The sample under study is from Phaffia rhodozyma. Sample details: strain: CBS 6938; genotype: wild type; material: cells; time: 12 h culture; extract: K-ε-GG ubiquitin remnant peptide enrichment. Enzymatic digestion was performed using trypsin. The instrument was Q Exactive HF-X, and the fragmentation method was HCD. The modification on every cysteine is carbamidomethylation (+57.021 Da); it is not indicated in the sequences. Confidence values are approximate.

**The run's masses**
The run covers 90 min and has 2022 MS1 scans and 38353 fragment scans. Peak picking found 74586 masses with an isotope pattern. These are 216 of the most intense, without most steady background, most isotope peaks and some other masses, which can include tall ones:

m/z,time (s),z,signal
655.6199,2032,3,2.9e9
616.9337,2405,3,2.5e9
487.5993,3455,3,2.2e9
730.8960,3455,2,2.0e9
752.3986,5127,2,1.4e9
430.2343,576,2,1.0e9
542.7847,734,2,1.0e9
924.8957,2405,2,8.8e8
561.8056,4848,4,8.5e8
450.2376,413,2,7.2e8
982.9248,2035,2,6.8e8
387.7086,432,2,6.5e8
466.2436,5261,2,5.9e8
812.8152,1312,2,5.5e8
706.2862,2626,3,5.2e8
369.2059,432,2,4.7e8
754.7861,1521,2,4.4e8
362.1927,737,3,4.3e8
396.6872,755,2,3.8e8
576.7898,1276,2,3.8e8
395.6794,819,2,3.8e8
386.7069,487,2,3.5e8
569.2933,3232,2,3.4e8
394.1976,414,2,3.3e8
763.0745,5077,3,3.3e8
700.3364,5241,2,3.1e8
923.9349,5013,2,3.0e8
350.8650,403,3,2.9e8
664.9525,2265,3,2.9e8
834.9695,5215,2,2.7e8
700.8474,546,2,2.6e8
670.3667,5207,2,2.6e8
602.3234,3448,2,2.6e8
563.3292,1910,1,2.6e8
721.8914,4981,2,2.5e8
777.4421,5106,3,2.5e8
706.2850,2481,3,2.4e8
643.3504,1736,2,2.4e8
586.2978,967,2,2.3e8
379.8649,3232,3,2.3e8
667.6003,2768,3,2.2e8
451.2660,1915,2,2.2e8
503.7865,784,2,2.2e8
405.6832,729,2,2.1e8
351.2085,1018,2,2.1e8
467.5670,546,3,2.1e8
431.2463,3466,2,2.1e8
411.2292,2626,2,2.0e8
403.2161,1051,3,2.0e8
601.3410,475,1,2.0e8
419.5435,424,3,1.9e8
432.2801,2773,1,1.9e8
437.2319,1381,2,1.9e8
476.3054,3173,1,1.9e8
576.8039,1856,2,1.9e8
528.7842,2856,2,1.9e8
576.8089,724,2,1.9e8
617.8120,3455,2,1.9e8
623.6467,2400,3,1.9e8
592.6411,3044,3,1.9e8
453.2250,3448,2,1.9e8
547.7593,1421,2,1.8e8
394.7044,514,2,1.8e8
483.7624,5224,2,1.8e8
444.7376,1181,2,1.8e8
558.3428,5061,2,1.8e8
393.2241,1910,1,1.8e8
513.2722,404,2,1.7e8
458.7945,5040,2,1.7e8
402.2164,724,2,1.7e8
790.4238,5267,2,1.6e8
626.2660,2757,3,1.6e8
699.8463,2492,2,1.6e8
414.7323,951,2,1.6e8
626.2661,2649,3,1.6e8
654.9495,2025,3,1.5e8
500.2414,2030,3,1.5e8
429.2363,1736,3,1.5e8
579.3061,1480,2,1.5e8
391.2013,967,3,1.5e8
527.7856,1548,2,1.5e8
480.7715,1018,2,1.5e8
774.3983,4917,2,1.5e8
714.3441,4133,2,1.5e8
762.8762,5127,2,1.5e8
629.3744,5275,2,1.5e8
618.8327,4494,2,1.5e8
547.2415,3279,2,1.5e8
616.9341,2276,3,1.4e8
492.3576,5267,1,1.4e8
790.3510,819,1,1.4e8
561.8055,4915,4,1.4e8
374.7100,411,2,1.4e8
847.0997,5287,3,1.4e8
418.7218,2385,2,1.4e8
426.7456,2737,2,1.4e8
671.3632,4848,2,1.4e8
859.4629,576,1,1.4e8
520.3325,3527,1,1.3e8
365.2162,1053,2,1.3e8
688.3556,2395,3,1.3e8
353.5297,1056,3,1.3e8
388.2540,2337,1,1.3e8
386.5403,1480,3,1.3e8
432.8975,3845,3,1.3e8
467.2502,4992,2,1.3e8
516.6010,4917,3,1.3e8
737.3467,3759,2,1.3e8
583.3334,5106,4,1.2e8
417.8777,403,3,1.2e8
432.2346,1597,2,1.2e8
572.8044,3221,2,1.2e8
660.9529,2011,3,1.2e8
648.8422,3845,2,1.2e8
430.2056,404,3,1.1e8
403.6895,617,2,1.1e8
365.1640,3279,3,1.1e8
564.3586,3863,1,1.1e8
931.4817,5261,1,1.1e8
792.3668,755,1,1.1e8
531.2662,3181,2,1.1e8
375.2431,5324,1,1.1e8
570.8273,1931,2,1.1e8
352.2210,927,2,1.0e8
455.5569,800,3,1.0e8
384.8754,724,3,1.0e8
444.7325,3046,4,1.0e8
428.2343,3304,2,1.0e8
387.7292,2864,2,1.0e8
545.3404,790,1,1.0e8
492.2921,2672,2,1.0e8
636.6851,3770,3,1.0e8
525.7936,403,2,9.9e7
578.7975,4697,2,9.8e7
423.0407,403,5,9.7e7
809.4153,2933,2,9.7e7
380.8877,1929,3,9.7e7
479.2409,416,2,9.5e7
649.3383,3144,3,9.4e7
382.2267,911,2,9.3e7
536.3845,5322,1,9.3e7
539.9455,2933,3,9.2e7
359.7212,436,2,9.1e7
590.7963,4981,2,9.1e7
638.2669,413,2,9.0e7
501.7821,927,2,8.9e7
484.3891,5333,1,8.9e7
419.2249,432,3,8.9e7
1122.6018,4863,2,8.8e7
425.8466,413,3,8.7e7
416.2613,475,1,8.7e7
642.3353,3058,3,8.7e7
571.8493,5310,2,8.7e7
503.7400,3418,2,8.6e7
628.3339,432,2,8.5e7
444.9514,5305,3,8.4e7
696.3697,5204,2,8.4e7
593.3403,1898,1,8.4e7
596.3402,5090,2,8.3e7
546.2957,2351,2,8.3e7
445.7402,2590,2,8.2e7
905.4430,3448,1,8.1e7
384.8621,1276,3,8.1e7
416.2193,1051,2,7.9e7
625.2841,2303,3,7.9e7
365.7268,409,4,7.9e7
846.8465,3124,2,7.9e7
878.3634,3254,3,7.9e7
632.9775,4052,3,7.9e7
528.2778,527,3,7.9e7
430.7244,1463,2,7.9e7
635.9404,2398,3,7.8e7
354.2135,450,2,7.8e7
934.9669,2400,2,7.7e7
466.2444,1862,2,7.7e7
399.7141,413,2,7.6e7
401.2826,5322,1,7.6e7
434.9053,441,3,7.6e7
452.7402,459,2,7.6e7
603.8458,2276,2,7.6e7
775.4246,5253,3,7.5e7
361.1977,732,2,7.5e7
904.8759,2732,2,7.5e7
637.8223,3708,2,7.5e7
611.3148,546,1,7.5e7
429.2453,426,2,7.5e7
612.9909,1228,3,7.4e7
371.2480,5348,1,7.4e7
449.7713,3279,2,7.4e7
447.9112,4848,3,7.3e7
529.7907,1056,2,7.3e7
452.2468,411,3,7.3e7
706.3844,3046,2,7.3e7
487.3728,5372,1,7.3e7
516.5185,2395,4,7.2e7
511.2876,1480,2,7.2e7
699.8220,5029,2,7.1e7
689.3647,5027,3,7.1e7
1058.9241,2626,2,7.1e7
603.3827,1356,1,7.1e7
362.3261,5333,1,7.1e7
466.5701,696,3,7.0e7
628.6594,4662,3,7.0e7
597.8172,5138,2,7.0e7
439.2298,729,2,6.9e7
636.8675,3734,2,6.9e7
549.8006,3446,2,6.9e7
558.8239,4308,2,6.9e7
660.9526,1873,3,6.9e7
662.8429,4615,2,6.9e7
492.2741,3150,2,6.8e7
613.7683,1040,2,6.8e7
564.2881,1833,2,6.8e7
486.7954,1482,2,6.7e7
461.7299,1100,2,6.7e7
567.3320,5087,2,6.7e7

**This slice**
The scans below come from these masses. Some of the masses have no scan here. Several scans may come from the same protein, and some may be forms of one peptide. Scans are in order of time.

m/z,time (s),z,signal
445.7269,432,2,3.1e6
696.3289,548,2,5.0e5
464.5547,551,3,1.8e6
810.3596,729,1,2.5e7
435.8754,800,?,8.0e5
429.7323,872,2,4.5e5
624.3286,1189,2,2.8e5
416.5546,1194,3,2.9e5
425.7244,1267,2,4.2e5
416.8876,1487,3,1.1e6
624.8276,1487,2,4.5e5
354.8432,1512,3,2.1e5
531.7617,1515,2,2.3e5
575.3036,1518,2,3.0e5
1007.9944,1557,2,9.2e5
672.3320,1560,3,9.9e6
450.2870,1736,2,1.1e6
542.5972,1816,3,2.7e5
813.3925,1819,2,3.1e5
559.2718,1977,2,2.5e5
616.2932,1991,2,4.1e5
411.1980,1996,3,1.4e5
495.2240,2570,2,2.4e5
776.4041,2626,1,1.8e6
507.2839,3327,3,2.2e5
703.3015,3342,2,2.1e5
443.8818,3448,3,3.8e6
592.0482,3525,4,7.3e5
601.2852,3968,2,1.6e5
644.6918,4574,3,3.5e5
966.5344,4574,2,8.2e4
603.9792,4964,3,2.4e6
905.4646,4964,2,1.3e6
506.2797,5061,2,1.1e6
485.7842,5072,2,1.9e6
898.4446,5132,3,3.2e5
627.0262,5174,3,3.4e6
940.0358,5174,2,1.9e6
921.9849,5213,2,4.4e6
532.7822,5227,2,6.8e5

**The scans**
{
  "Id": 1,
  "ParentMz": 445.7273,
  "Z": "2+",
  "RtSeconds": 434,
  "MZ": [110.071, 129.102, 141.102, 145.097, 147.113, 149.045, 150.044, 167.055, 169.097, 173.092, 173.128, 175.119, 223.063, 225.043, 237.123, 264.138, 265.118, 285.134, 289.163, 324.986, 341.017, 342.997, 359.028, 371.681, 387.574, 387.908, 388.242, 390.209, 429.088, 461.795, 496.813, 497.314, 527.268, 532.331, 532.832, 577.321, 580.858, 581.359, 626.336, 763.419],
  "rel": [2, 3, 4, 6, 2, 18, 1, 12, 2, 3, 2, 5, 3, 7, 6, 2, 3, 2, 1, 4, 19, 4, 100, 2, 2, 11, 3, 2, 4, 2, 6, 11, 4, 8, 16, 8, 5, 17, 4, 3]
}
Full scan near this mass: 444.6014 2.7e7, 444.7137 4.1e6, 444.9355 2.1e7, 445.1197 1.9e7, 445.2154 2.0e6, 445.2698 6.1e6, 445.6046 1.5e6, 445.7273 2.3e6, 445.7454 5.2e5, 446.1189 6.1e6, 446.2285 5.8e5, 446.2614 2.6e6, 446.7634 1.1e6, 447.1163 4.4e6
Fragment assignments:
mz,ion
175.119,y1
390.209,y3
527.268,y4
264.138,y4 2+
626.336,y5
265.118,b2
237.123,a2
110.071,imm(H)
Sequence: TYVHSQR
How sure: more likely than not
Other possibilities: none
Protein: Transcription initiation factor TFIID, subunit TAF1 (A0A0F7SSX4, Phaffia rhodozyma), if the peptide is right

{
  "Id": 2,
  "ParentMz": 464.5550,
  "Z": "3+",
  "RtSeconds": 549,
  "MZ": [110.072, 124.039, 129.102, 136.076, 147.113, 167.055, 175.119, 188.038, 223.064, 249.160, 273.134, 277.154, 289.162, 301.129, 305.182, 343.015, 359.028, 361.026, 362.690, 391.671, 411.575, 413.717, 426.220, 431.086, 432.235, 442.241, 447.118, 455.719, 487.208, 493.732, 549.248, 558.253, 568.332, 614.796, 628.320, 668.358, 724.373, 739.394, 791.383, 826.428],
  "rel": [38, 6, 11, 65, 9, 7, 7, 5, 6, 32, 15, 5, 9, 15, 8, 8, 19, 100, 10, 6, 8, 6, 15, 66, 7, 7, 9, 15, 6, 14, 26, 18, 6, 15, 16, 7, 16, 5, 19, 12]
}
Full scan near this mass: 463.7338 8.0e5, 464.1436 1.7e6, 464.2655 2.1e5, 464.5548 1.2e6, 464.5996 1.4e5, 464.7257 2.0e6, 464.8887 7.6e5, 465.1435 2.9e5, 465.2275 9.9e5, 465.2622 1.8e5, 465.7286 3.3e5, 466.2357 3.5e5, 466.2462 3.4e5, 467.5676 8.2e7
Fragment assignments:
mz,ion
175.119,y1
289.162,y2
426.220,y3
668.358,y4
739.394,y5
826.428,y6
413.717,y6 2+
493.732,y7 2+
558.253,y8 2+
614.796,y9 2+
277.154,b2
549.248,y8-H2O 2+
249.160,a2
110.072,imm(H)
136.076,imm(Y)
Sequence: YLECSAK[+114.0429]HNR
How sure: almost certain
Other possibilities: none
Protein: GTP-binding protein RHO3 (A0A0F7SI86, Phaffia rhodozyma)
Probable second peptide in the scan: HYWHGTK (2+), giving y1 147.113, b2 301.129, y3 305.182, y4 442.241, b3 487.208, y5 628.320, y6 791.383

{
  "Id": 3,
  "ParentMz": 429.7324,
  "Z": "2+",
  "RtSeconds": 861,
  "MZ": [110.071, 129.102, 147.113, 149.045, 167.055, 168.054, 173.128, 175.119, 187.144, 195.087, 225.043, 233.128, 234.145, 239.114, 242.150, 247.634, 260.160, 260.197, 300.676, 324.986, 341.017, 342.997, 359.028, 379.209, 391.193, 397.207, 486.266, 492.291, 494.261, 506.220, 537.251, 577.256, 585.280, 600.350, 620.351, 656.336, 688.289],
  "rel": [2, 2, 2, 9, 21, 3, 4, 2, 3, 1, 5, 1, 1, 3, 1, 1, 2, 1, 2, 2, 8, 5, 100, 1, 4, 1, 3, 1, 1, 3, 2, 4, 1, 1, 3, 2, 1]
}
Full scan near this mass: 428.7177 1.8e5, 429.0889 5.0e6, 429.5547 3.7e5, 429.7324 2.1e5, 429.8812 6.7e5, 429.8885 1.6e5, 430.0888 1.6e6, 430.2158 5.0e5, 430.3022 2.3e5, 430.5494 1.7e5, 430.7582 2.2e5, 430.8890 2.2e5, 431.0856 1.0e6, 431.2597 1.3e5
Fragment assignments:
mz,ion
175.119,y1
492.291,y4
620.351,y5
379.209,y6 2+
239.114,b2
110.071,imm(H)
Sequence: THQVAFR
How sure: highly likely
Other possibilities: none
Protein: Transcription initiation factor TFIID, subunit TAF1 (A0A0F7SSX4, Phaffia rhodozyma)

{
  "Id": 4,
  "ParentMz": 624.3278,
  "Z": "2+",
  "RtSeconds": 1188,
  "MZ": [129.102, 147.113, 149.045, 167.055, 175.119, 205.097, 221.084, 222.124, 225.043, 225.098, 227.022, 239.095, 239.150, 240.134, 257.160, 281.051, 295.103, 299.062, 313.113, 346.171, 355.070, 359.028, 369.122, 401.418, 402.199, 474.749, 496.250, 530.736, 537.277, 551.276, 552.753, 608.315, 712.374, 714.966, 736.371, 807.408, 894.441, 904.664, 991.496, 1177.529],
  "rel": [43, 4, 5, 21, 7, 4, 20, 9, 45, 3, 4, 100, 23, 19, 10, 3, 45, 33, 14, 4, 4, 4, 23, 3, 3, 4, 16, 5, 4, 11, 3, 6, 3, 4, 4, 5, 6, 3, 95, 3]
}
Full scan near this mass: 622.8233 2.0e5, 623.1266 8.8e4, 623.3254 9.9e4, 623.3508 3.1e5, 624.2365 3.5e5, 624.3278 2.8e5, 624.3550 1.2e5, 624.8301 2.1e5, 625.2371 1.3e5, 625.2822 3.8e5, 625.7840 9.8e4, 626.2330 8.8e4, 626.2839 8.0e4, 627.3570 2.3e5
Fragment assignments:
mz,ion
175.119,y1
537.277,y5
608.315,y6
736.371,y7
807.408,y8
894.441,y9
991.496,y10
496.250,y10 2+
257.160,b2
551.276,y11-H2O 2+
239.150,b2-H2O
240.134,b2-NH3
Sequence: KQPSAQASFAGR
How sure: almost certain
Other possibilities: none
Protein: Fatty acid synthase subunit alpha (A0A0F7SEZ3, Phaffia rhodozyma)

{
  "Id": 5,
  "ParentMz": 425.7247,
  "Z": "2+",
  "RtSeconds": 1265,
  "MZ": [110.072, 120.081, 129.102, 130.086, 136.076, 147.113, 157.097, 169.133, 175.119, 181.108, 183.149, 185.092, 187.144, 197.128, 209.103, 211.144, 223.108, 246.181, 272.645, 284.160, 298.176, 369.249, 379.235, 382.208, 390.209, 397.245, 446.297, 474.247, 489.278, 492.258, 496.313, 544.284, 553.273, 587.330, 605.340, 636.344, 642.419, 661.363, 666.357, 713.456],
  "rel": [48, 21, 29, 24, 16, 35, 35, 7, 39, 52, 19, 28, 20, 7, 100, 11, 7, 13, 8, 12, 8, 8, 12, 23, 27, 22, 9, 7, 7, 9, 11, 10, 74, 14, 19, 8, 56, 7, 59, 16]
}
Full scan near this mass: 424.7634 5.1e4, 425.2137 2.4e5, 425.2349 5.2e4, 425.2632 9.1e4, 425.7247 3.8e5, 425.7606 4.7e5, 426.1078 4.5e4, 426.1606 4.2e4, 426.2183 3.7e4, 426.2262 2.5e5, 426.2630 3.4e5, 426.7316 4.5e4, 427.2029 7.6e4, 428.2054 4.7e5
Fragment assignments:
mz,ion
175.119,y1
390.209,y3
553.273,y4
666.357,y5
382.208,y6 2+
185.092,b2
298.176,b3
157.097,a2
136.076,imm(Y)
Sequence: SPLYTNR
How sure: almost certain
Other possibilities: none
Protein: Mitochondrial import inner membrane translocase subunit Tim21 (A0A0F7SX02, Phaffia rhodozyma)

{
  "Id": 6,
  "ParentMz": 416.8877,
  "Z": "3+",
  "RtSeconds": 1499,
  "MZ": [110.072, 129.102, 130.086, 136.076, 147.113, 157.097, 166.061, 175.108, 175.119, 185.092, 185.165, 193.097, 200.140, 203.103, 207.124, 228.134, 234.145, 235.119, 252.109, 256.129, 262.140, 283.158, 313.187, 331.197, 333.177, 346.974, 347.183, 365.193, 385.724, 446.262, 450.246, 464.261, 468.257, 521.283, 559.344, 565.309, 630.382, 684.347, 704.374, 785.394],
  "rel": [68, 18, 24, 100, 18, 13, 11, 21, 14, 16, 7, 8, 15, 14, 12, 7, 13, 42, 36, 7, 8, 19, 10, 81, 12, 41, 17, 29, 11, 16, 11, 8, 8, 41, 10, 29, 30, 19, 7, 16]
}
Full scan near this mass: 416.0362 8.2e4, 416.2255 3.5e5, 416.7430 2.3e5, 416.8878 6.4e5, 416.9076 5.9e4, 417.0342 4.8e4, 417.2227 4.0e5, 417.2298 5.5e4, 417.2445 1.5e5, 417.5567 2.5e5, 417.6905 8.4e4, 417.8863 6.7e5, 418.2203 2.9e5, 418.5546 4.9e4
Fragment assignments:
mz,ion
147.113,y1
234.145,y2
331.197,y3
468.257,y4
565.309,y5
283.158,y5 2+
785.394,y7
252.109,b2
365.193,b3
464.261,b4
521.283,b5
684.347,b6
129.102,y1-H2O
130.086,y1-NH3
313.187,y3-H2O
157.097,y3-H2O 2+
450.246,y4-H2O
347.183,b3-H2O
185.092,internal PS
200.140,internal NL-CO
207.124,internal PH-CO
228.134,internal NL
235.119,internal PH
110.072,imm(H)
136.076,imm(Y)
Sequence: HNLVGYPHPSK
How sure: almost certain
Other possibilities: none
Protein: RNA cytidine acetyltransferase (NAT10, A0A0F7SQA9, Phaffia rhodozyma)
Probable second peptide in the scan: TTAILADK (2+), giving b2 203.103, y2 262.140, y3 333.177, y4 446.262, y5 559.344, y6 630.382

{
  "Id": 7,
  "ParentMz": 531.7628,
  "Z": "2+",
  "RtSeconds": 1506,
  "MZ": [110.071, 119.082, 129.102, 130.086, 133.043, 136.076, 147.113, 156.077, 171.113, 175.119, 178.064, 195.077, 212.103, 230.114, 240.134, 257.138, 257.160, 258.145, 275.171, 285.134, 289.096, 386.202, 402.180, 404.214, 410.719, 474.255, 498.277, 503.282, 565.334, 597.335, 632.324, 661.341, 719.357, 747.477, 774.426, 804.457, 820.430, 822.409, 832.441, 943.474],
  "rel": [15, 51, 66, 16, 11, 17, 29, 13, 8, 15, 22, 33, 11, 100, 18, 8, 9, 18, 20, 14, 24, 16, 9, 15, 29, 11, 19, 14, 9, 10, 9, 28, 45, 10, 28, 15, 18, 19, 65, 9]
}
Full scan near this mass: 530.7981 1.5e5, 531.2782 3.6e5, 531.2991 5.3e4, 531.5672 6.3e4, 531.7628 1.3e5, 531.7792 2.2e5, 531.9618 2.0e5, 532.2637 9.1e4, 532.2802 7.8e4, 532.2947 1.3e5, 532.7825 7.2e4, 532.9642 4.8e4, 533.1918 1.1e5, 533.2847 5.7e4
Fragment assignments:
mz,ion
175.119,y1
498.277,y4
661.341,y5
774.426,y6
289.096,b2
402.180,b3
133.043,a1
110.071,imm(H)
136.076,imm(Y)
Sequence: CQLYHVSR
How sure: almost certain
Other possibilities: none
Protein: RNA cytidine acetyltransferase (NAT10, A0A0F7SQA9, Phaffia rhodozyma)
Probable second peptide in the scan: TQLSEVEQK (2+), giving y1 147.113, b2 230.114, y2 275.171, y3 404.214, y4 503.282, y5 632.324, y6 719.357, y7 832.441

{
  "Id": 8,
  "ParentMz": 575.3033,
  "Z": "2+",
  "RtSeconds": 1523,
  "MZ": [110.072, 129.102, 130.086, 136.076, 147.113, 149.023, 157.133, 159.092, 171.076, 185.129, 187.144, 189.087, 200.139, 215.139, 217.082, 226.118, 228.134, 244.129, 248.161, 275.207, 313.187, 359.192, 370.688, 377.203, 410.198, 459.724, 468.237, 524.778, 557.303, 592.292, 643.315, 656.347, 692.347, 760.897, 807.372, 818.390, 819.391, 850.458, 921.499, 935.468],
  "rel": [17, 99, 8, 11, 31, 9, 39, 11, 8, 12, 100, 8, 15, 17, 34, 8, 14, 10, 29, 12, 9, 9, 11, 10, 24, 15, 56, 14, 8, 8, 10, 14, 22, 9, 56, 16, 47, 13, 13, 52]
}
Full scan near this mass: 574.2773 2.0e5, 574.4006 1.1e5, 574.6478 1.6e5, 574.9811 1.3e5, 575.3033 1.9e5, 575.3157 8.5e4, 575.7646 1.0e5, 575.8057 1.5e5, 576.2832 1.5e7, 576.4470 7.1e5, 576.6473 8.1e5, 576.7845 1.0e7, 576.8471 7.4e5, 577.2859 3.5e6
Fragment assignments:
mz,ion
147.113,y1
248.161,y2
377.203,y3
692.347,y6
807.372,y7
935.468,y8
468.237,y8 2+
524.778,y9 2+
215.139,b2
129.102,y1-H2O
130.086,y1-NH3
359.192,y3-H2O
459.724,y8-NH3 2+
187.144,a2
244.129,internal KD
Sequence: TLKDSLDETK
How sure: almost certain
Other possibilities: none
Protein: RNA cytidine acetyltransferase (NAT10, A0A0F7SQA9, Phaffia rhodozyma)

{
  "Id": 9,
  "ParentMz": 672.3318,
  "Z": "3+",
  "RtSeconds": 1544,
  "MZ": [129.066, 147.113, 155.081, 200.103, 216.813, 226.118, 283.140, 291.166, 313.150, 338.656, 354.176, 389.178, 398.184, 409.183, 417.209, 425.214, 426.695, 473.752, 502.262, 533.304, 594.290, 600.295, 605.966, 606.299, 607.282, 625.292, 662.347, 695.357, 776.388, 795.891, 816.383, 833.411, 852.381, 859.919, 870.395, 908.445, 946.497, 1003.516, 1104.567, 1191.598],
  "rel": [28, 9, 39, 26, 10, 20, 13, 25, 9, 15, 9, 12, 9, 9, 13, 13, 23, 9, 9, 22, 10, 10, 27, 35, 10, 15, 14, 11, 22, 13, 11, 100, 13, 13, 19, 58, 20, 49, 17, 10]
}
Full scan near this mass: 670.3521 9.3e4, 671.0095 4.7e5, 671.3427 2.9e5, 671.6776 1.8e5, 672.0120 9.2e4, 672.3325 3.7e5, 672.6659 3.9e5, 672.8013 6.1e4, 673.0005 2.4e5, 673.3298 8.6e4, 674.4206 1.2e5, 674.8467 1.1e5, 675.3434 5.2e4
Fragment assignments:
mz,ion
147.113,y1
291.166,y3
533.304,y4
662.347,y5
776.388,y6
833.411,y7
417.209,y7 2+
946.497,y8
473.752,y8 2+
1003.516,y9
502.262,y9 2+
1104.567,y10
1191.598,y11
695.357,y13 2+
795.891,y16 2+
859.919,y18 2+
908.445,y19 2+
605.966,y19 3+
129.066,b2
200.103,b3
354.176,b5
425.214,b6
816.383,y7-NH3
155.081,internal PG
226.118,internal GAP
283.140,internal GAPG
606.299,y19 3+ 13C
Sequence: AGAPGAGSGPTSTGLGNEK[+114.0429]GSK
How sure: almost certain
Other possibilities: none
Protein: Uncharacterized conserved protein (A0A0F7SRA3, Phaffia rhodozyma)

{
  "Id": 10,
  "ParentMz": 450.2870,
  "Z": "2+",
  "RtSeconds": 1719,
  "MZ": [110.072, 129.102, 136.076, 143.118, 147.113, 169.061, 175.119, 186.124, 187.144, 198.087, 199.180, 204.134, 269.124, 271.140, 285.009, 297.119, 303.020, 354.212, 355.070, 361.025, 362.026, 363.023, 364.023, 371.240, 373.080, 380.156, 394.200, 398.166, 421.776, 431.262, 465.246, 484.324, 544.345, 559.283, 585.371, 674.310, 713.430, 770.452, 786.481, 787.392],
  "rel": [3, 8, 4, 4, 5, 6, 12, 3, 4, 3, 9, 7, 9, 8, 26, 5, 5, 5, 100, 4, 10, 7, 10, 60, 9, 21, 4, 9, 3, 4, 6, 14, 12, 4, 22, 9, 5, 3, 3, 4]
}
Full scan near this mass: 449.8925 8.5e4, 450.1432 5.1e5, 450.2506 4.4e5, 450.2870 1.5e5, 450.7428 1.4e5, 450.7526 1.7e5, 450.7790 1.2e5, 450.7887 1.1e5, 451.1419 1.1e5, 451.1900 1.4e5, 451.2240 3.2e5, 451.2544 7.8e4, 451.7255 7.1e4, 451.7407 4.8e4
Fragment assignments:
mz,ion
147.113,y1
204.134,y2
431.262,y4
544.345,y5
786.481,y6
129.102,y1-H2O
186.124,y2-H2O
Sequence: LK[+114.0429]LNLGK
How sure: highly likely
Other possibilities: none
Protein: Transcription initiation factor TFIID, subunit TAF1 (A0A0F7SSX4, Phaffia rhodozyma)

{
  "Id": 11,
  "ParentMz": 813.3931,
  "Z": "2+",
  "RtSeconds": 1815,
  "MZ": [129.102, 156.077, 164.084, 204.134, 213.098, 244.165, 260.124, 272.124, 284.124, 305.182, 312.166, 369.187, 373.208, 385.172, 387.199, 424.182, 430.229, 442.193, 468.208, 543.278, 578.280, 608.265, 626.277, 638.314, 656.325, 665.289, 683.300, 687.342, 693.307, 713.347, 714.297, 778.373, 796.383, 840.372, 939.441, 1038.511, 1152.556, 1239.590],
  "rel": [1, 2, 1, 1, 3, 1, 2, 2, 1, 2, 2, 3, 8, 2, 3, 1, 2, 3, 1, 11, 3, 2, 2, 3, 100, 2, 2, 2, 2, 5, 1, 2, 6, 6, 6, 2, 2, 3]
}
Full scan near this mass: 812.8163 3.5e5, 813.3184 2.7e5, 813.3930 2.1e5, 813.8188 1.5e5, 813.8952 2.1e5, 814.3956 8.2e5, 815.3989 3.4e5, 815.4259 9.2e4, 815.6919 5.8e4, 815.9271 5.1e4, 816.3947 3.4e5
Fragment assignments:
mz,ion
204.134,y2
305.182,y3
578.280,y6
693.307,y7
840.372,y8
939.441,y9
1038.511,y10
1152.556,y11
1239.590,y12
387.199,b3
687.342,b6
129.102,y1-H2O
369.187,b3-H2O
Sequence: GSK[+114.0429]SNVVFDSGETGK
How sure: almost certain
Other possibilities: none
Protein: Uncharacterized conserved protein (A0A0F7SRA3, Phaffia rhodozyma)

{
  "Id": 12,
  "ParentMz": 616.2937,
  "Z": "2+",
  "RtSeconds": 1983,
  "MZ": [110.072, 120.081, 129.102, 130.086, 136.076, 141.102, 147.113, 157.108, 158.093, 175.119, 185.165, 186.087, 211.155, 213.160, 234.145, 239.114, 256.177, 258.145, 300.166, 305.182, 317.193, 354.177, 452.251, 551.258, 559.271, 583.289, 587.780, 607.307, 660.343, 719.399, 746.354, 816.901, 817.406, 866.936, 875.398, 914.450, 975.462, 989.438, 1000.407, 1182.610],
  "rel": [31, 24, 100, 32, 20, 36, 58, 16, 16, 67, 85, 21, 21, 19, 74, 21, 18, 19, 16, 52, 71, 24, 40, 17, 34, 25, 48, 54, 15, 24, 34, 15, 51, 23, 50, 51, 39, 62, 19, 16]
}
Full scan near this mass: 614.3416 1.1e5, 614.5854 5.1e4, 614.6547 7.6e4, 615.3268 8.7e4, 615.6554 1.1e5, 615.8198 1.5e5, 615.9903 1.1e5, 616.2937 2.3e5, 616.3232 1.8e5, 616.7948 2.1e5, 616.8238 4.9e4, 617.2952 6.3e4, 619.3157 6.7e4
Fragment assignments:
mz,ion
147.113,y1
234.145,y2
305.182,y3
452.251,y4
583.289,y5
746.354,y6
875.398,y7
989.438,y8
129.102,y1-H2O
130.086,y1-NH3
120.081,imm(F)
136.076,imm(Y)
Sequence: K[+114.0429]NEYMFASK
How sure: almost certain
Other possibilities: none
Protein: Fatty acid synthase subunit alpha (A0A0F7SEZ3, Phaffia rhodozyma)

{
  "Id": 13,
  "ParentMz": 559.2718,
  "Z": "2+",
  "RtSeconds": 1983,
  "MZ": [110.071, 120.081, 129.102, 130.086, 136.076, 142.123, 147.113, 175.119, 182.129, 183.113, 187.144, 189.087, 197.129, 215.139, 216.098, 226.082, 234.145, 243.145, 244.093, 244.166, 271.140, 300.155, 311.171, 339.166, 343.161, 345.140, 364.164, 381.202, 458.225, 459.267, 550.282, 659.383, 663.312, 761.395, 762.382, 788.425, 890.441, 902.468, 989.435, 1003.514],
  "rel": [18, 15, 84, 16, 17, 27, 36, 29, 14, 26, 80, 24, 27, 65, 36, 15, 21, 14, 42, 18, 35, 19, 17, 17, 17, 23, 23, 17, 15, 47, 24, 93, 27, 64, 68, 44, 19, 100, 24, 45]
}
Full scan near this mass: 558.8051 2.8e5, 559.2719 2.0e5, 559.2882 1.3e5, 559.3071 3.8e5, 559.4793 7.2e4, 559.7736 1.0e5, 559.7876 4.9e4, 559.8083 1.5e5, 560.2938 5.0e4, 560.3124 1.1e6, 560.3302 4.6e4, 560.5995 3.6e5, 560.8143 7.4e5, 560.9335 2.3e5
Relative to scan 12, the neutral mass is about 114.04 Da lighter. Recurring here: that scan's y1, y2 and y8.
Fragment assignments:
mz,ion
147.113,y1
234.145,y2
989.435,y8
243.145,b2
129.102,y1-H2O
130.086,y1-NH3
120.081,imm(F)
136.076,imm(Y)
Sequence: KNEYMFASK
How sure: highly likely
Other possibilities: none
Protein: Fatty acid synthase subunit alpha (A0A0F7SEZ3, Phaffia rhodozyma)

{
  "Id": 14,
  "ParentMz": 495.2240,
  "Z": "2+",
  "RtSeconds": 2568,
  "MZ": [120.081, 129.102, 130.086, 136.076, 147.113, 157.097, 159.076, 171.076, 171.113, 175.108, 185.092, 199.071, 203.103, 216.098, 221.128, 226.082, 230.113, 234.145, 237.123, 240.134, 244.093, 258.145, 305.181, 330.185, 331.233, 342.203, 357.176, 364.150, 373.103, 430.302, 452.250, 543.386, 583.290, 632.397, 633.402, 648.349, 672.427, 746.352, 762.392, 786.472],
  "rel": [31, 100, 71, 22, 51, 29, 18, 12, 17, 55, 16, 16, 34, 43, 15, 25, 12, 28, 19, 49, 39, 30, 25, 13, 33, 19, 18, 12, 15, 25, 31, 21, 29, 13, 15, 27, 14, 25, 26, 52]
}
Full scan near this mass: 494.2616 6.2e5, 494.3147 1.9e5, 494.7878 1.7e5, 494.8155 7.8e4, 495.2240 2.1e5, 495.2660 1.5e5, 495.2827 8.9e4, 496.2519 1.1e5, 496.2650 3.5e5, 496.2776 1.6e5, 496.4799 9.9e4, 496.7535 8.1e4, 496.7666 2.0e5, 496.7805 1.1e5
Relative to scan 12, the neutral mass is about 242.14 Da lighter. Shared peaks include scan 12's y1, y2, y3, y4, y5 and y6.
Fragment assignments:
mz,ion
147.113,y1
234.145,y2
305.181,y3
452.250,y4
583.290,y5
746.352,y6
244.093,b2
129.102,y1-H2O
130.086,y1-NH3
226.082,b2-H2O
216.098,a2
120.081,imm(F)
136.076,imm(Y)
Sequence: NEYMFASK
How sure: almost certain
Other possibilities: none
Protein: Fatty acid synthase subunit alpha (A0A0F7SEZ3, Phaffia rhodozyma)
Probable second peptide in the scan: TTNEIVALK (2+), giving b2 203.103, y3 331.233, y4 430.302, y5 543.386, y6 672.427, y7 786.472

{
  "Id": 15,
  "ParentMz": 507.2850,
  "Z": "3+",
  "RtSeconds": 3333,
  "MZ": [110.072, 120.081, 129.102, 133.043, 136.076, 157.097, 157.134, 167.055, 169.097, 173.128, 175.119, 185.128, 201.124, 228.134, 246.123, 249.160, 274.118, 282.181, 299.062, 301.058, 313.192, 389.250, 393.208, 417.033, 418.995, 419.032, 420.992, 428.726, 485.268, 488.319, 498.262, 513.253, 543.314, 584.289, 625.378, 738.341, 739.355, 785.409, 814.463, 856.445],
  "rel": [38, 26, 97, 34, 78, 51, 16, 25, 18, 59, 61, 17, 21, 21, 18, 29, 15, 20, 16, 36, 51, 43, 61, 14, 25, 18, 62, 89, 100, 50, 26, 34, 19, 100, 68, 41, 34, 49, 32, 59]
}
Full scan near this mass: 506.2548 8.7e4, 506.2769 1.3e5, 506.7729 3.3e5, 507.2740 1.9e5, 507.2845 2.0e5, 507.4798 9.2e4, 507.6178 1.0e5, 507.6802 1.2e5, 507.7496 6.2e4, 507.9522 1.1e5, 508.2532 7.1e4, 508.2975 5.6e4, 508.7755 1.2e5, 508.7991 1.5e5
Fragment assignments:
mz,ion
175.119,y1
513.253,y4
584.289,y5
282.181,b3
110.072,imm(H)
Sequence: IPALITNNVASNHR
How sure: highly likely
Other possibilities: none
Protein: RNA cytidine acetyltransferase (NAT10, A0A0F7SQA9, Phaffia rhodozyma)

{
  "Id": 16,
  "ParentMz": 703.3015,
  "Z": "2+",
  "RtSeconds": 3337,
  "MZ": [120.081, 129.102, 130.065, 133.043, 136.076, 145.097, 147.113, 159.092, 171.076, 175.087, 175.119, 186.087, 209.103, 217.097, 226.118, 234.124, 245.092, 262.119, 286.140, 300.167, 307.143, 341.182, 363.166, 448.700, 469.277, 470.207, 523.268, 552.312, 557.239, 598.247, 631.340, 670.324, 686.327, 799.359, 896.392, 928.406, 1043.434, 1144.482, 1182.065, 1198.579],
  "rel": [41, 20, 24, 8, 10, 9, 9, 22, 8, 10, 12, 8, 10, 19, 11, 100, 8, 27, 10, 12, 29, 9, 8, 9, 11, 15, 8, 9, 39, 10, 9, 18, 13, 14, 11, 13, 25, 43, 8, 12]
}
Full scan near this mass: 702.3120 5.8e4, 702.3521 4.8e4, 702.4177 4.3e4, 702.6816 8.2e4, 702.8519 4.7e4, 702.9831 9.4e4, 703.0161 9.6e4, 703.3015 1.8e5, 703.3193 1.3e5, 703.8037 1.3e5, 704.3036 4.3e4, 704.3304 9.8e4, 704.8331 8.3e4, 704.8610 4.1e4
Fragment assignments:
mz,ion
147.113,y1
307.143,y2
470.207,y3
557.239,y4
670.324,y5
799.359,y6
928.406,y7
1043.434,y8
1144.482,y9
262.119,b2
363.166,b3
129.102,y1-H2O
245.092,b2-NH3
234.124,a2
120.081,imm(F)
133.043,imm(C(cam))
136.076,imm(Y)
Sequence: NFTDEEISYCK
How sure: almost certain
Other possibilities: none
Protein: Fatty acid synthase subunit alpha (A0A0F7SEZ3, Phaffia rhodozyma)

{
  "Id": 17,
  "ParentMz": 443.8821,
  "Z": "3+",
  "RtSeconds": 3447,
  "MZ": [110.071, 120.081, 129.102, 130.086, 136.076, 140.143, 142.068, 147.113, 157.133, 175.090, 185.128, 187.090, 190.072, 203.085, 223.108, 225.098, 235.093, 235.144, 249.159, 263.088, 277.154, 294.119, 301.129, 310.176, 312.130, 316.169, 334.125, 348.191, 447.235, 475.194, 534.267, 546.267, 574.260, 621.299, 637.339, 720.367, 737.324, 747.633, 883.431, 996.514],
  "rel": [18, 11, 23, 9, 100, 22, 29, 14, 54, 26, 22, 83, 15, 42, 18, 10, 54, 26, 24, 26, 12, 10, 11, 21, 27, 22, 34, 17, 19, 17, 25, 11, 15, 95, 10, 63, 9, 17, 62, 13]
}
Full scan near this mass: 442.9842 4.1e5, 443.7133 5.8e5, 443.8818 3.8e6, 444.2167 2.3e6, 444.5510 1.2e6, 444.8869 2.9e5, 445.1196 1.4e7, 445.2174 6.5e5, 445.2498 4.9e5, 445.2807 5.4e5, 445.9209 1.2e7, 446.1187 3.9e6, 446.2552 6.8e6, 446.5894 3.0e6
Fragment assignments:
mz,ion
147.113,y1
310.176,y2
447.235,y3
534.267,y4
621.299,y5
720.367,y6
883.431,y7
996.514,y8
263.088,b2
334.125,b3
129.102,y1-H2O
130.086,y1-NH3
235.093,a2
157.133,internal AL-CO
175.090,internal MA-CO
185.128,internal AL
203.085,internal MA
225.098,internal SH
249.159,internal LY-CO
277.154,internal LY
294.119,internal SSH-H2O
301.129,internal HY
312.130,internal SSH
316.169,internal MAL
348.191,internal ALY
475.194,internal SSHY
110.071,imm(H)
136.076,imm(Y)
Sequence: MMALYVSSHYK
How sure: almost certain
Other possibilities: none
Protein: RNA cytidine acetyltransferase (NAT10, A0A0F7SQA9, Phaffia rhodozyma)

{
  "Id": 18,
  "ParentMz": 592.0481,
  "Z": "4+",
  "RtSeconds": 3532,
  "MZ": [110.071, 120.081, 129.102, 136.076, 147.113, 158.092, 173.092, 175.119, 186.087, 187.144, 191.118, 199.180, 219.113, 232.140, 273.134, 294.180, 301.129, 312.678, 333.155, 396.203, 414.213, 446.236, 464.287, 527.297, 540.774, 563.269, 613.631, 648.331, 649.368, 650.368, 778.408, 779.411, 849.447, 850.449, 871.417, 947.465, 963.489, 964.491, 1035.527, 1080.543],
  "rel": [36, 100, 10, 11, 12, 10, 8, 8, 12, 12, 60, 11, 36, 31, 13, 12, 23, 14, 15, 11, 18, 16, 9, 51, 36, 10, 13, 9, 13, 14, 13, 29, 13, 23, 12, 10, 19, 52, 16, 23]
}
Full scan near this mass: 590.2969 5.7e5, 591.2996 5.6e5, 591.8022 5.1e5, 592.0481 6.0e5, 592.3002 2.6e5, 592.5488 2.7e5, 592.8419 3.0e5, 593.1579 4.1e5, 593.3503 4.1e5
Fragment assignments:
mz,ion
175.119,y1
446.236,y4
648.331,y6
1080.543,y10
540.774,y10 2+
871.417,y15 2+
613.631,y16 3+
301.129,b2
414.213,b3
527.297,b4
312.678,b5 2+
158.092,y1-NH3
396.203,b3-H2O
273.134,a2
110.071,imm(H)
136.076,imm(Y)
Sequence: HYLLPPYTYHPPHTTTPSSR
How sure: highly likely
Other possibilities: none
Protein: Mitochondrial import inner membrane translocase subunit Tim21 (A0A0F7SX02, Phaffia rhodozyma)
Probable second peptide in the scan: FANAENAGLFK (2+), giving y1 147.113, b2 219.113, y2 294.180, b3 333.155, y4 464.287, y6 649.368, y7 778.408, y8 849.447, y9 963.489

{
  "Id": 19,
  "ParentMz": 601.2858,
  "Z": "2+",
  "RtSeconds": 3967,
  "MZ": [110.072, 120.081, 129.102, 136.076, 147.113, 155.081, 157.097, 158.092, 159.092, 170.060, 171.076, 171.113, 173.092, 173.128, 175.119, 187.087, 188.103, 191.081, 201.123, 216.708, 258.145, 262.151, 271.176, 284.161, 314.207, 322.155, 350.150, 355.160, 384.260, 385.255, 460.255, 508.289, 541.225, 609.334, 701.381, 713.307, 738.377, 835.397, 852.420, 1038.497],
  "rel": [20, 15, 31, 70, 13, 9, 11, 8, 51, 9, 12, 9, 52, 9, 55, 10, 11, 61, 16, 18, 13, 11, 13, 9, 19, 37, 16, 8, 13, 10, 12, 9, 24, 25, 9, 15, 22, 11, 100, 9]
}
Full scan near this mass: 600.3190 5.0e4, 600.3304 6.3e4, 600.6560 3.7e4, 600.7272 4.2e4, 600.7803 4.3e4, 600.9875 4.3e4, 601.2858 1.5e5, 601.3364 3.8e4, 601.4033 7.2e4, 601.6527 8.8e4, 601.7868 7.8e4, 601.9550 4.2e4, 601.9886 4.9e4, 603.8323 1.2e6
Fragment assignments:
mz,ion
175.119,y1
262.151,y2
508.289,y4
609.334,y5
738.377,y6
852.420,y7
1038.497,y8
350.150,b2
158.092,y1-NH3
835.397,y7-NH3
322.155,a2
120.081,imm(F)
136.076,imm(Y)
159.092,imm(W)
Sequence: YWNETFVSR
How sure: almost certain
Other possibilities: none
Protein: Fatty acid synthase subunit alpha (A0A0F7SEZ3, Phaffia rhodozyma)

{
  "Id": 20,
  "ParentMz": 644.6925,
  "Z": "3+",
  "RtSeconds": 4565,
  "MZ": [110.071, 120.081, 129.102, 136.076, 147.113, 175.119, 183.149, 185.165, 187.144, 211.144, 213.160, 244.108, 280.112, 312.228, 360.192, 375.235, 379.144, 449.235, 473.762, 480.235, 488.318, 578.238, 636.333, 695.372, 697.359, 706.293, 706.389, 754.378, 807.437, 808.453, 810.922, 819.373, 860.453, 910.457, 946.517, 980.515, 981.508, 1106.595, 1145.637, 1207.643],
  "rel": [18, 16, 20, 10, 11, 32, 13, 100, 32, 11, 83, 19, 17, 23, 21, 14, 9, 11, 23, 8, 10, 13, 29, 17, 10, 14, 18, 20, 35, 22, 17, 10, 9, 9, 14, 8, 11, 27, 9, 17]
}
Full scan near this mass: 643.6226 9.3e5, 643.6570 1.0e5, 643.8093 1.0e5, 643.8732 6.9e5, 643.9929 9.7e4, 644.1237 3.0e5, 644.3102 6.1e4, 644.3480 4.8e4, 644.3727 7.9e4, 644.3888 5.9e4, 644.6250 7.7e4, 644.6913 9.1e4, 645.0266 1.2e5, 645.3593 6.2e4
Fragment assignments:
mz,ion
175.119,y1
375.235,y3
488.318,y4
706.389,y6
807.437,y7
1106.595,y9
1207.643,y10
754.378,y14 2+
810.922,y15 2+
860.453,y16 2+
213.160,b2
312.228,b3
808.453,b9-H2O
185.165,a2
Sequence: LVVLGDGATGK[+114.0429]TSMLTVR
How sure: almost certain
Other possibilities: none
Protein: GTP-binding protein RHO3 (A0A0F7SI86, Phaffia rhodozyma)

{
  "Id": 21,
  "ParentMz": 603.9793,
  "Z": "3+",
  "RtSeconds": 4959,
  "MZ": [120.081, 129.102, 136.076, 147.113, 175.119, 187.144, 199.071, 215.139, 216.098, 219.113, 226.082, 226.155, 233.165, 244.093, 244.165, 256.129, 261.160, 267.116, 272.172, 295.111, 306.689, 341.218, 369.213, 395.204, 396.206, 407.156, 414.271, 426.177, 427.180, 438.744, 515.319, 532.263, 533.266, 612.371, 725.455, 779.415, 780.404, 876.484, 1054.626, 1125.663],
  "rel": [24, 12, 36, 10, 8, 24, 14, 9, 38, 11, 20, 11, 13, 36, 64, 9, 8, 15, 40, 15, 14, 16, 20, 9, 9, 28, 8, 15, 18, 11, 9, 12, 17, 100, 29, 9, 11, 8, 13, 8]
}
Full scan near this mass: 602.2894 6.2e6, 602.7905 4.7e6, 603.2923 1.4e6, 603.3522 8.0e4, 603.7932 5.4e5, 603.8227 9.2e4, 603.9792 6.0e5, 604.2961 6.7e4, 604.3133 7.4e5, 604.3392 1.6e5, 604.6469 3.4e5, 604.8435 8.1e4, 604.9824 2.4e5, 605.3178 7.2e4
Compared with scan 14, this peptide measures about 820.48 Da heavier. Shared peaks include that scan's b2 and y1. Moved by the same mass: that scan's y2 to 1054.626 (y9 here), y3 to 1125.663 (y10 here).
Fragment assignments:
mz,ion
147.113,y1
244.165,y2
414.271,y4
515.319,y5
612.371,y6
306.689,y6 2+
725.455,y7
1054.626,y9
1125.663,y10
244.093,b2
407.156,b3
129.102,y1-H2O
226.155,y2-H2O
226.082,b2-H2O
216.098,a2
219.113,internal FA
256.129,internal PTG
267.116,internal YM-CO
295.111,internal YM
369.213,internal LPTG
120.081,imm(F)
136.076,imm(Y)
Sequence: NEYMFASK[+114.0429]LPTGLPK
How sure: almost certain
Other possibilities: none
Protein: Fatty acid synthase subunit alpha (A0A0F7SEZ3, Phaffia rhodozyma)

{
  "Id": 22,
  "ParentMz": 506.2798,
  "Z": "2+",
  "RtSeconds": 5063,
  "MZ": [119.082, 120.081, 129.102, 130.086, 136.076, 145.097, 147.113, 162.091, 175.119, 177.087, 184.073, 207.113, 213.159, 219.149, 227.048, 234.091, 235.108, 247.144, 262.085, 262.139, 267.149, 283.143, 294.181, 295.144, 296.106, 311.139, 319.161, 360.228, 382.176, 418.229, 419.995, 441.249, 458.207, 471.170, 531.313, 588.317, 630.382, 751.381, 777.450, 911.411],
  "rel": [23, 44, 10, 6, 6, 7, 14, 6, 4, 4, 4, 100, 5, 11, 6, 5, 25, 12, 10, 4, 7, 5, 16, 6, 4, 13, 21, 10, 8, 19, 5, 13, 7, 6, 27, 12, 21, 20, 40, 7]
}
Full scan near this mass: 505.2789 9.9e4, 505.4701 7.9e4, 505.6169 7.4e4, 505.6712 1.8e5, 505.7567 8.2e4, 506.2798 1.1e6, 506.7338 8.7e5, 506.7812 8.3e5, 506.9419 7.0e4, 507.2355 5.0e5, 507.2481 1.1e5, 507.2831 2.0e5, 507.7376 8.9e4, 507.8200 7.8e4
Fragment assignments:
mz,ion
147.113,y1
262.139,y2
319.161,y3
418.229,y4
531.313,y5
630.382,y6
777.450,y7
235.108,b2
382.176,b3
129.102,y1-H2O
130.086,y1-NH3
207.113,a2
213.159,internal VL
219.149,internal FV-CO
247.144,internal FV
267.149,internal FF-CO
295.144,internal FF
360.228,internal FVL
120.081,imm(F)
Sequence: SFFVLVGDK
How sure: almost certain
Other possibilities: none
Protein: RNA cytidine acetyltransferase (NAT10, A0A0F7SQA9, Phaffia rhodozyma)
Probable second peptide in the scan: TCYFFFK (2+), giving b2 262.085, y2 294.181, y3 441.249, y4 588.317, y5 751.381, y6 911.411

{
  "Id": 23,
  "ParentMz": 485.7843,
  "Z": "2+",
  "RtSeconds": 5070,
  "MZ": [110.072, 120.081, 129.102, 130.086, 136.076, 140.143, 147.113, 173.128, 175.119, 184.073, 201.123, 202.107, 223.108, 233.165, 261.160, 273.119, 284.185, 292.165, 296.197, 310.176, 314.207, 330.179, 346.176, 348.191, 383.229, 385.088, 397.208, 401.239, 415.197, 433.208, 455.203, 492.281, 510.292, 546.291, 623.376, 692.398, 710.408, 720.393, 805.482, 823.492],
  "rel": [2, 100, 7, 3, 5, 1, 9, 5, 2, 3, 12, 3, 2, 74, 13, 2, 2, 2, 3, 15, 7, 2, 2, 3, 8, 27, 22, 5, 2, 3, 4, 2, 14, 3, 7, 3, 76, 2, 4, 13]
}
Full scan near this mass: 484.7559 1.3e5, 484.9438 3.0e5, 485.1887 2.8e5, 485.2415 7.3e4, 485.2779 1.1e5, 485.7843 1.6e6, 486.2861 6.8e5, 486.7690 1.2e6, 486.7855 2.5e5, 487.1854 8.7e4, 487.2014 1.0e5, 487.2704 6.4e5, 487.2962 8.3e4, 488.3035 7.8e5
Fragment assignments:
mz,ion
147.113,y1
310.176,y2
397.208,y3
510.292,y4
623.376,y5
710.408,y6
823.492,y7
261.160,b2
348.191,b3
129.102,y1-H2O
130.086,y1-NH3
292.165,y2-H2O
492.281,y4-H2O
692.398,y6-H2O
805.482,y7-H2O
330.179,b3-H2O
233.165,a2
173.128,internal LS-CO
201.123,internal LS
296.197,internal LSL-H2O
314.207,internal LSL
401.239,internal SLLS
120.081,imm(F)
136.076,imm(Y)
Sequence: FLSLLSYK
How sure: almost certain
Other possibilities: none
Protein: RNA cytidine acetyltransferase (NAT10, A0A0F7SQA9, Phaffia rhodozyma)

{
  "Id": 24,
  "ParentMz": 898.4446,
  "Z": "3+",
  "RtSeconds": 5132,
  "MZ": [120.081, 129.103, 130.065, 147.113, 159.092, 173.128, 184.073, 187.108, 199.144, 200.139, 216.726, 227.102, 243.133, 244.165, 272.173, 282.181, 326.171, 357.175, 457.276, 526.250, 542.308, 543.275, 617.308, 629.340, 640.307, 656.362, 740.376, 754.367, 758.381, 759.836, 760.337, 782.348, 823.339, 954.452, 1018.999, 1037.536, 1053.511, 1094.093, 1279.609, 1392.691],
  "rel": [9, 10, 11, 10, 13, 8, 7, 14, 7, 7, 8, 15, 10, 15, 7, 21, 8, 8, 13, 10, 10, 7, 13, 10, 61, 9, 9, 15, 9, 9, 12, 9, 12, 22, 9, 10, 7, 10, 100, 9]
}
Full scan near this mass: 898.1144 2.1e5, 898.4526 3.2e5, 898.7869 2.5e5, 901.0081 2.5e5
Fragment assignments:
mz,ion
147.113,y1
457.276,y4
617.308,y5
754.367,y6
954.452,y8
1053.511,y9
1279.609,y11
640.307,y11 2+
1392.691,y12
1018.999,y16 2+
187.108,b2
543.275,b5
656.362,b6
129.103,y1-H2O
282.181,b3-H2O
526.250,b5-NH3
227.102,internal PE
243.133,internal LE
326.171,internal PEV
357.175,internal LEN
542.308,internal K[+114.0429]WI
629.340,internal SK[+114.0429]WI
159.092,imm(W)
Sequence: VSLENIESK[+114.0429]WIPEVAEHCPNVK isolated at M+1
How sure: about even
Other possibilities: VSLEN[+0.9840]IESK[+114.0429]WIPEVAEHCPNVK [less likely]
A deamidated peptide is hard to tell from a heavier isotope of the unmodified one.
Protein: GTP-binding protein RHO3 (A0A0F7SI86, Phaffia rhodozyma)

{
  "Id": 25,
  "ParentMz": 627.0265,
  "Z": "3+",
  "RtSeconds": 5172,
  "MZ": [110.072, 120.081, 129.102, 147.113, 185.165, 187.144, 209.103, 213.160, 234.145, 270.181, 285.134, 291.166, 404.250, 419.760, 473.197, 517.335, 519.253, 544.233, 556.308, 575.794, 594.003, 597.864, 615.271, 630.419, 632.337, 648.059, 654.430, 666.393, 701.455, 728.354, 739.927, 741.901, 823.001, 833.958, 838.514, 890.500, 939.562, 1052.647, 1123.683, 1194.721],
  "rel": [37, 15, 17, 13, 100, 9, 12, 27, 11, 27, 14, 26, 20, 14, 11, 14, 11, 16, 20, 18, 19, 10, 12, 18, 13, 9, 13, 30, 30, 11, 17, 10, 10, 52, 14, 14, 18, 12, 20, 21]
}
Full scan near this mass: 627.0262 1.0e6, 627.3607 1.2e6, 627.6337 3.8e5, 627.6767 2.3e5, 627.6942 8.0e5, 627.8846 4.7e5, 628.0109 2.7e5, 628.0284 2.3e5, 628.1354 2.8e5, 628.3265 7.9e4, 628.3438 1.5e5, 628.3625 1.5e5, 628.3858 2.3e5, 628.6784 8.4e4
Fragment assignments:
mz,ion
147.113,y1
234.145,y2
291.166,y3
404.250,y4
517.335,y5
630.419,y6
701.455,y7
838.514,y8
419.760,y8 2+
939.562,y9
1052.647,y10
1123.683,y11
1194.721,y12
597.864,y12 2+
666.393,y13 2+
739.927,y14 2+
833.958,y16 2+
556.308,y16 3+
890.500,y17 2+
594.003,y17 3+
213.160,b2
270.181,b3
129.102,y1-H2O
185.165,a2
209.103,internal HA
285.134,internal FH
473.197,internal GMFH
110.072,imm(H)
120.081,imm(F)
Sequence: VLGMFHAAITHALLLGSK
How sure: almost certain
Other possibilities: none
Protein: Asp/Glu/hydantoin racemase (A0A0F7SLF8, Phaffia rhodozyma)

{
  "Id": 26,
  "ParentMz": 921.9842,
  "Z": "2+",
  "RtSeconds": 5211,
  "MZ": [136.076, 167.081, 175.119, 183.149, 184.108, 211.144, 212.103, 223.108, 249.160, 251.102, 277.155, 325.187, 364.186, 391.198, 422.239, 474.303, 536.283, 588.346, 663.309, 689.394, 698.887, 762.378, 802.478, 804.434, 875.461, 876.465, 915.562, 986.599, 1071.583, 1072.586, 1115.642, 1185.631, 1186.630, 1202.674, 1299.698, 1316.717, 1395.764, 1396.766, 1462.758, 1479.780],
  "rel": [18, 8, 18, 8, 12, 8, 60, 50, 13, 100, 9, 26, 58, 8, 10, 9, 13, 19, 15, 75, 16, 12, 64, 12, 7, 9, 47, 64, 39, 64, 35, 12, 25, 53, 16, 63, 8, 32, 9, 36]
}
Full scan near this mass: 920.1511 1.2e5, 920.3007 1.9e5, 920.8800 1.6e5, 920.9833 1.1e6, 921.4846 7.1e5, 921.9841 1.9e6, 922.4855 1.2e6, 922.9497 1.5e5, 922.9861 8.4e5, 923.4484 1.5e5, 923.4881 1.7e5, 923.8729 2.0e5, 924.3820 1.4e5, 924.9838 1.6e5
Fragment assignments:
mz,ion
175.119,y1
474.303,y4
588.346,y5
689.394,y6
802.478,y7
915.562,y8
986.599,y9
1115.642,y10
1202.674,y11
1316.717,y12
1479.780,y13
251.102,b2
364.186,b3
1299.698,y12-NH3
1462.758,y13-NH3
223.108,a2
249.160,internal YL-CO
277.155,internal YL
391.198,internal LYN
136.076,imm(Y)
Sequence: SYLYNSEALITNSLVR
How sure: almost certain
Other possibilities: none
Protein: Fatty acid synthase subunit alpha (A0A0F7SEZ3, Phaffia rhodozyma)

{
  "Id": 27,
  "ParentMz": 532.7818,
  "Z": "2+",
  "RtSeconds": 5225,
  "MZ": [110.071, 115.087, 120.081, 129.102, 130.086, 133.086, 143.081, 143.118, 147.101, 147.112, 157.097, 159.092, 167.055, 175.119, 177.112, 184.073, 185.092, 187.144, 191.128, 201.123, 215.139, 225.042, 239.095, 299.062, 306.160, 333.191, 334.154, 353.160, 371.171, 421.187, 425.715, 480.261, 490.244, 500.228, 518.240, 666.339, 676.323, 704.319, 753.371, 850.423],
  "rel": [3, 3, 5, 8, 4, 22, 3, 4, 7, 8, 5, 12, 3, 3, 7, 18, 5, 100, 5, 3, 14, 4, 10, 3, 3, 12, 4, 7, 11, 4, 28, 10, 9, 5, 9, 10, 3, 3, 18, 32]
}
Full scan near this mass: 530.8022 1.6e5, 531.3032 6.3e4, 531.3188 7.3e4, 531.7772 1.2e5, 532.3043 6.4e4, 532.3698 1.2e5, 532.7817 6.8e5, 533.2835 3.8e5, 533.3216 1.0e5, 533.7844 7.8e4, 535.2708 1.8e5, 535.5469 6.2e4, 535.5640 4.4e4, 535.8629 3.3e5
Fragment assignments:
mz,ion
147.112,y1
333.191,y2
480.261,y3
666.339,y4
753.371,y5
850.423,y6
425.715,y6 2+
215.139,b2
129.102,y1-H2O
130.086,y1-NH3
187.144,a2
157.097,internal PS-CO
185.092,internal PS
306.160,internal WF-CO
334.154,internal WF
353.160,internal PSW-H2O
371.171,internal PSW
421.187,internal SWF
518.240,internal PSWF
704.319,internal PSWFW
120.081,imm(F)
159.092,imm(W)
Sequence: TLPSWFWK
How sure: almost certain
Other possibilities: none
Protein: Triglyceride lipase-cholesterol esterase (A0A0F7SLY5, Phaffia rhodozyma)

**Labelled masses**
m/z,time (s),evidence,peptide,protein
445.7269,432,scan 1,TYVHSQR (uncertain),"Transcription initiation factor TFIID, subunit TAF1 (A0A0F7SSX4), if the peptide is right"
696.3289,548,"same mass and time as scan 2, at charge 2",YLECSAK[+114.0429]HNR,GTP-binding protein RHO3 (A0A0F7SI86)
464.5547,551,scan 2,YLECSAK[+114.0429]HNR,GTP-binding protein RHO3 (A0A0F7SI86)
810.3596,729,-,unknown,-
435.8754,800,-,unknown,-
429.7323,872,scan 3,THQVAFR,"Transcription initiation factor TFIID, subunit TAF1 (A0A0F7SSX4)"
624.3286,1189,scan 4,KQPSAQASFAGR,Fatty acid synthase subunit alpha (A0A0F7SEZ3)
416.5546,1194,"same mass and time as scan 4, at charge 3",KQPSAQASFAGR,Fatty acid synthase subunit alpha (A0A0F7SEZ3)
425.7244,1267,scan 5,SPLYTNR,Mitochondrial import inner membrane translocase subunit Tim21 (A0A0F7SX02)
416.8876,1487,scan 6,HNLVGYPHPSK,NAT10
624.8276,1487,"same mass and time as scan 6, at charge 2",HNLVGYPHPSK,NAT10
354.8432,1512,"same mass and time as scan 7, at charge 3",CQLYHVSR,NAT10
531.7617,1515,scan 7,CQLYHVSR,NAT10
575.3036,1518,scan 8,TLKDSLDETK,NAT10
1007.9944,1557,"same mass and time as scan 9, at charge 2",AGAPGAGSGPTSTGLGNEK[+114.0429]GSK,Uncharacterized conserved protein (A0A0F7SRA3)
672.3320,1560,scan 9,AGAPGAGSGPTSTGLGNEK[+114.0429]GSK,Uncharacterized conserved protein (A0A0F7SRA3)
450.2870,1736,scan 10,LK[+114.0429]LNLGK,"Transcription initiation factor TFIID, subunit TAF1 (A0A0F7SSX4)"
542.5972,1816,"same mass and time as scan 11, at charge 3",GSK[+114.0429]SNVVFDSGETGK,Uncharacterized conserved protein (A0A0F7SRA3)
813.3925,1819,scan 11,GSK[+114.0429]SNVVFDSGETGK,Uncharacterized conserved protein (A0A0F7SRA3)
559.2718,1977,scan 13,KNEYMFASK,Fatty acid synthase subunit alpha (A0A0F7SEZ3)
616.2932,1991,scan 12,K[+114.0429]NEYMFASK,Fatty acid synthase subunit alpha (A0A0F7SEZ3)
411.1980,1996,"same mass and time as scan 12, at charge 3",K[+114.0429]NEYMFASK,Fatty acid synthase subunit alpha (A0A0F7SEZ3)
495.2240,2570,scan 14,NEYMFASK,Fatty acid synthase subunit alpha (A0A0F7SEZ3)
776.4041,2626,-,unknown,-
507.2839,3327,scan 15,IPALITNNVASNHR,NAT10
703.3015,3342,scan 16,NFTDEEISYCK,Fatty acid synthase subunit alpha (A0A0F7SEZ3)
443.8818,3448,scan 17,MMALYVSSHYK,NAT10
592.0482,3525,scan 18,HYLLPPYTYHPPHTTTPSSR,Mitochondrial import inner membrane translocase subunit Tim21 (A0A0F7SX02)
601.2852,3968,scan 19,YWNETFVSR,Fatty acid synthase subunit alpha (A0A0F7SEZ3)
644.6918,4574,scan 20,LVVLGDGATGK[+114.0429]TSMLTVR,GTP-binding protein RHO3 (A0A0F7SI86)
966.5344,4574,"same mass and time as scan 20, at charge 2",LVVLGDGATGK[+114.0429]TSMLTVR,GTP-binding protein RHO3 (A0A0F7SI86)
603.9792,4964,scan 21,NEYMFASK[+114.0429]LPTGLPK,Fatty acid synthase subunit alpha (A0A0F7SEZ3)
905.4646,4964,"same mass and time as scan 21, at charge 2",NEYMFASK[+114.0429]LPTGLPK,Fatty acid synthase subunit alpha (A0A0F7SEZ3)
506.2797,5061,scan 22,SFFVLVGDK,NAT10
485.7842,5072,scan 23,FLSLLSYK,NAT10
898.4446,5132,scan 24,VSLENIESK[+114.0429]WIPEVAEHCPNVK isolated at M+1 (uncertain),GTP-binding protein RHO3 (A0A0F7SI86)
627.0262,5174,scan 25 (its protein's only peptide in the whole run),VLGMFHAAITHALLLGSK,Asp/Glu/hydantoin racemase (A0A0F7SLF8) (rests on one peptide)
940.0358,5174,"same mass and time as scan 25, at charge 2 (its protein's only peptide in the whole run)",VLGMFHAAITHALLLGSK,Asp/Glu/hydantoin racemase (A0A0F7SLF8) (rests on one peptide)
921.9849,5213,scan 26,SYLYNSEALITNSLVR,Fatty acid synthase subunit alpha (A0A0F7SEZ3)
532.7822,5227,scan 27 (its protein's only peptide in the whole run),TLPSWFWK,Triglyceride lipase-cholesterol esterase (A0A0F7SLY5) (rests on one peptide)

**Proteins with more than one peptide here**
- Scans 2, 20 and 24: 3 peptides of GTP-binding protein RHO3 (A0A0F7SI86, Phaffia rhodozyma). These scans cover residues 25-42, 107-128 and 170-179 of its 238 residues.
- Scans 3 and 10: 2 peptides of Transcription initiation factor TFIID, subunit TAF1 (A0A0F7SSX4, Phaffia rhodozyma). These scans cover residues 597-603 and 1055-1061 of its 1063 residues. Scan 1 may belong here too.
- Scans 4, 12, 13, 14, 16, 19, 21 and 26: 7 peptides of Fatty acid synthase subunit alpha (A0A0F7SEZ3, Phaffia rhodozyma). These scans cover residues 1849-1864, 1892-1907 and 1938-1969 of its 2039 residues.
- Scans 5 and 18: 2 peptides of Mitochondrial import inner membrane translocase subunit Tim21 (A0A0F7SX02, Phaffia rhodozyma). These scans cover residues 46-52 and 168-187 of its 421 residues.
- Scans 6, 7, 8, 15, 17, 22 and 23: 7 peptides of RNA cytidine acetyltransferase (NAT10, A0A0F7SQA9, Phaffia rhodozyma). These scans cover residues 9-31, 238-247, 505-523, 540-550 and 791-798 of its 1092 residues.
- Scans 9 and 11: 2 peptides of Uncharacterized conserved protein (A0A0F7SRA3, Phaffia rhodozyma). These scans cover residues 271-304 of its 304 residues.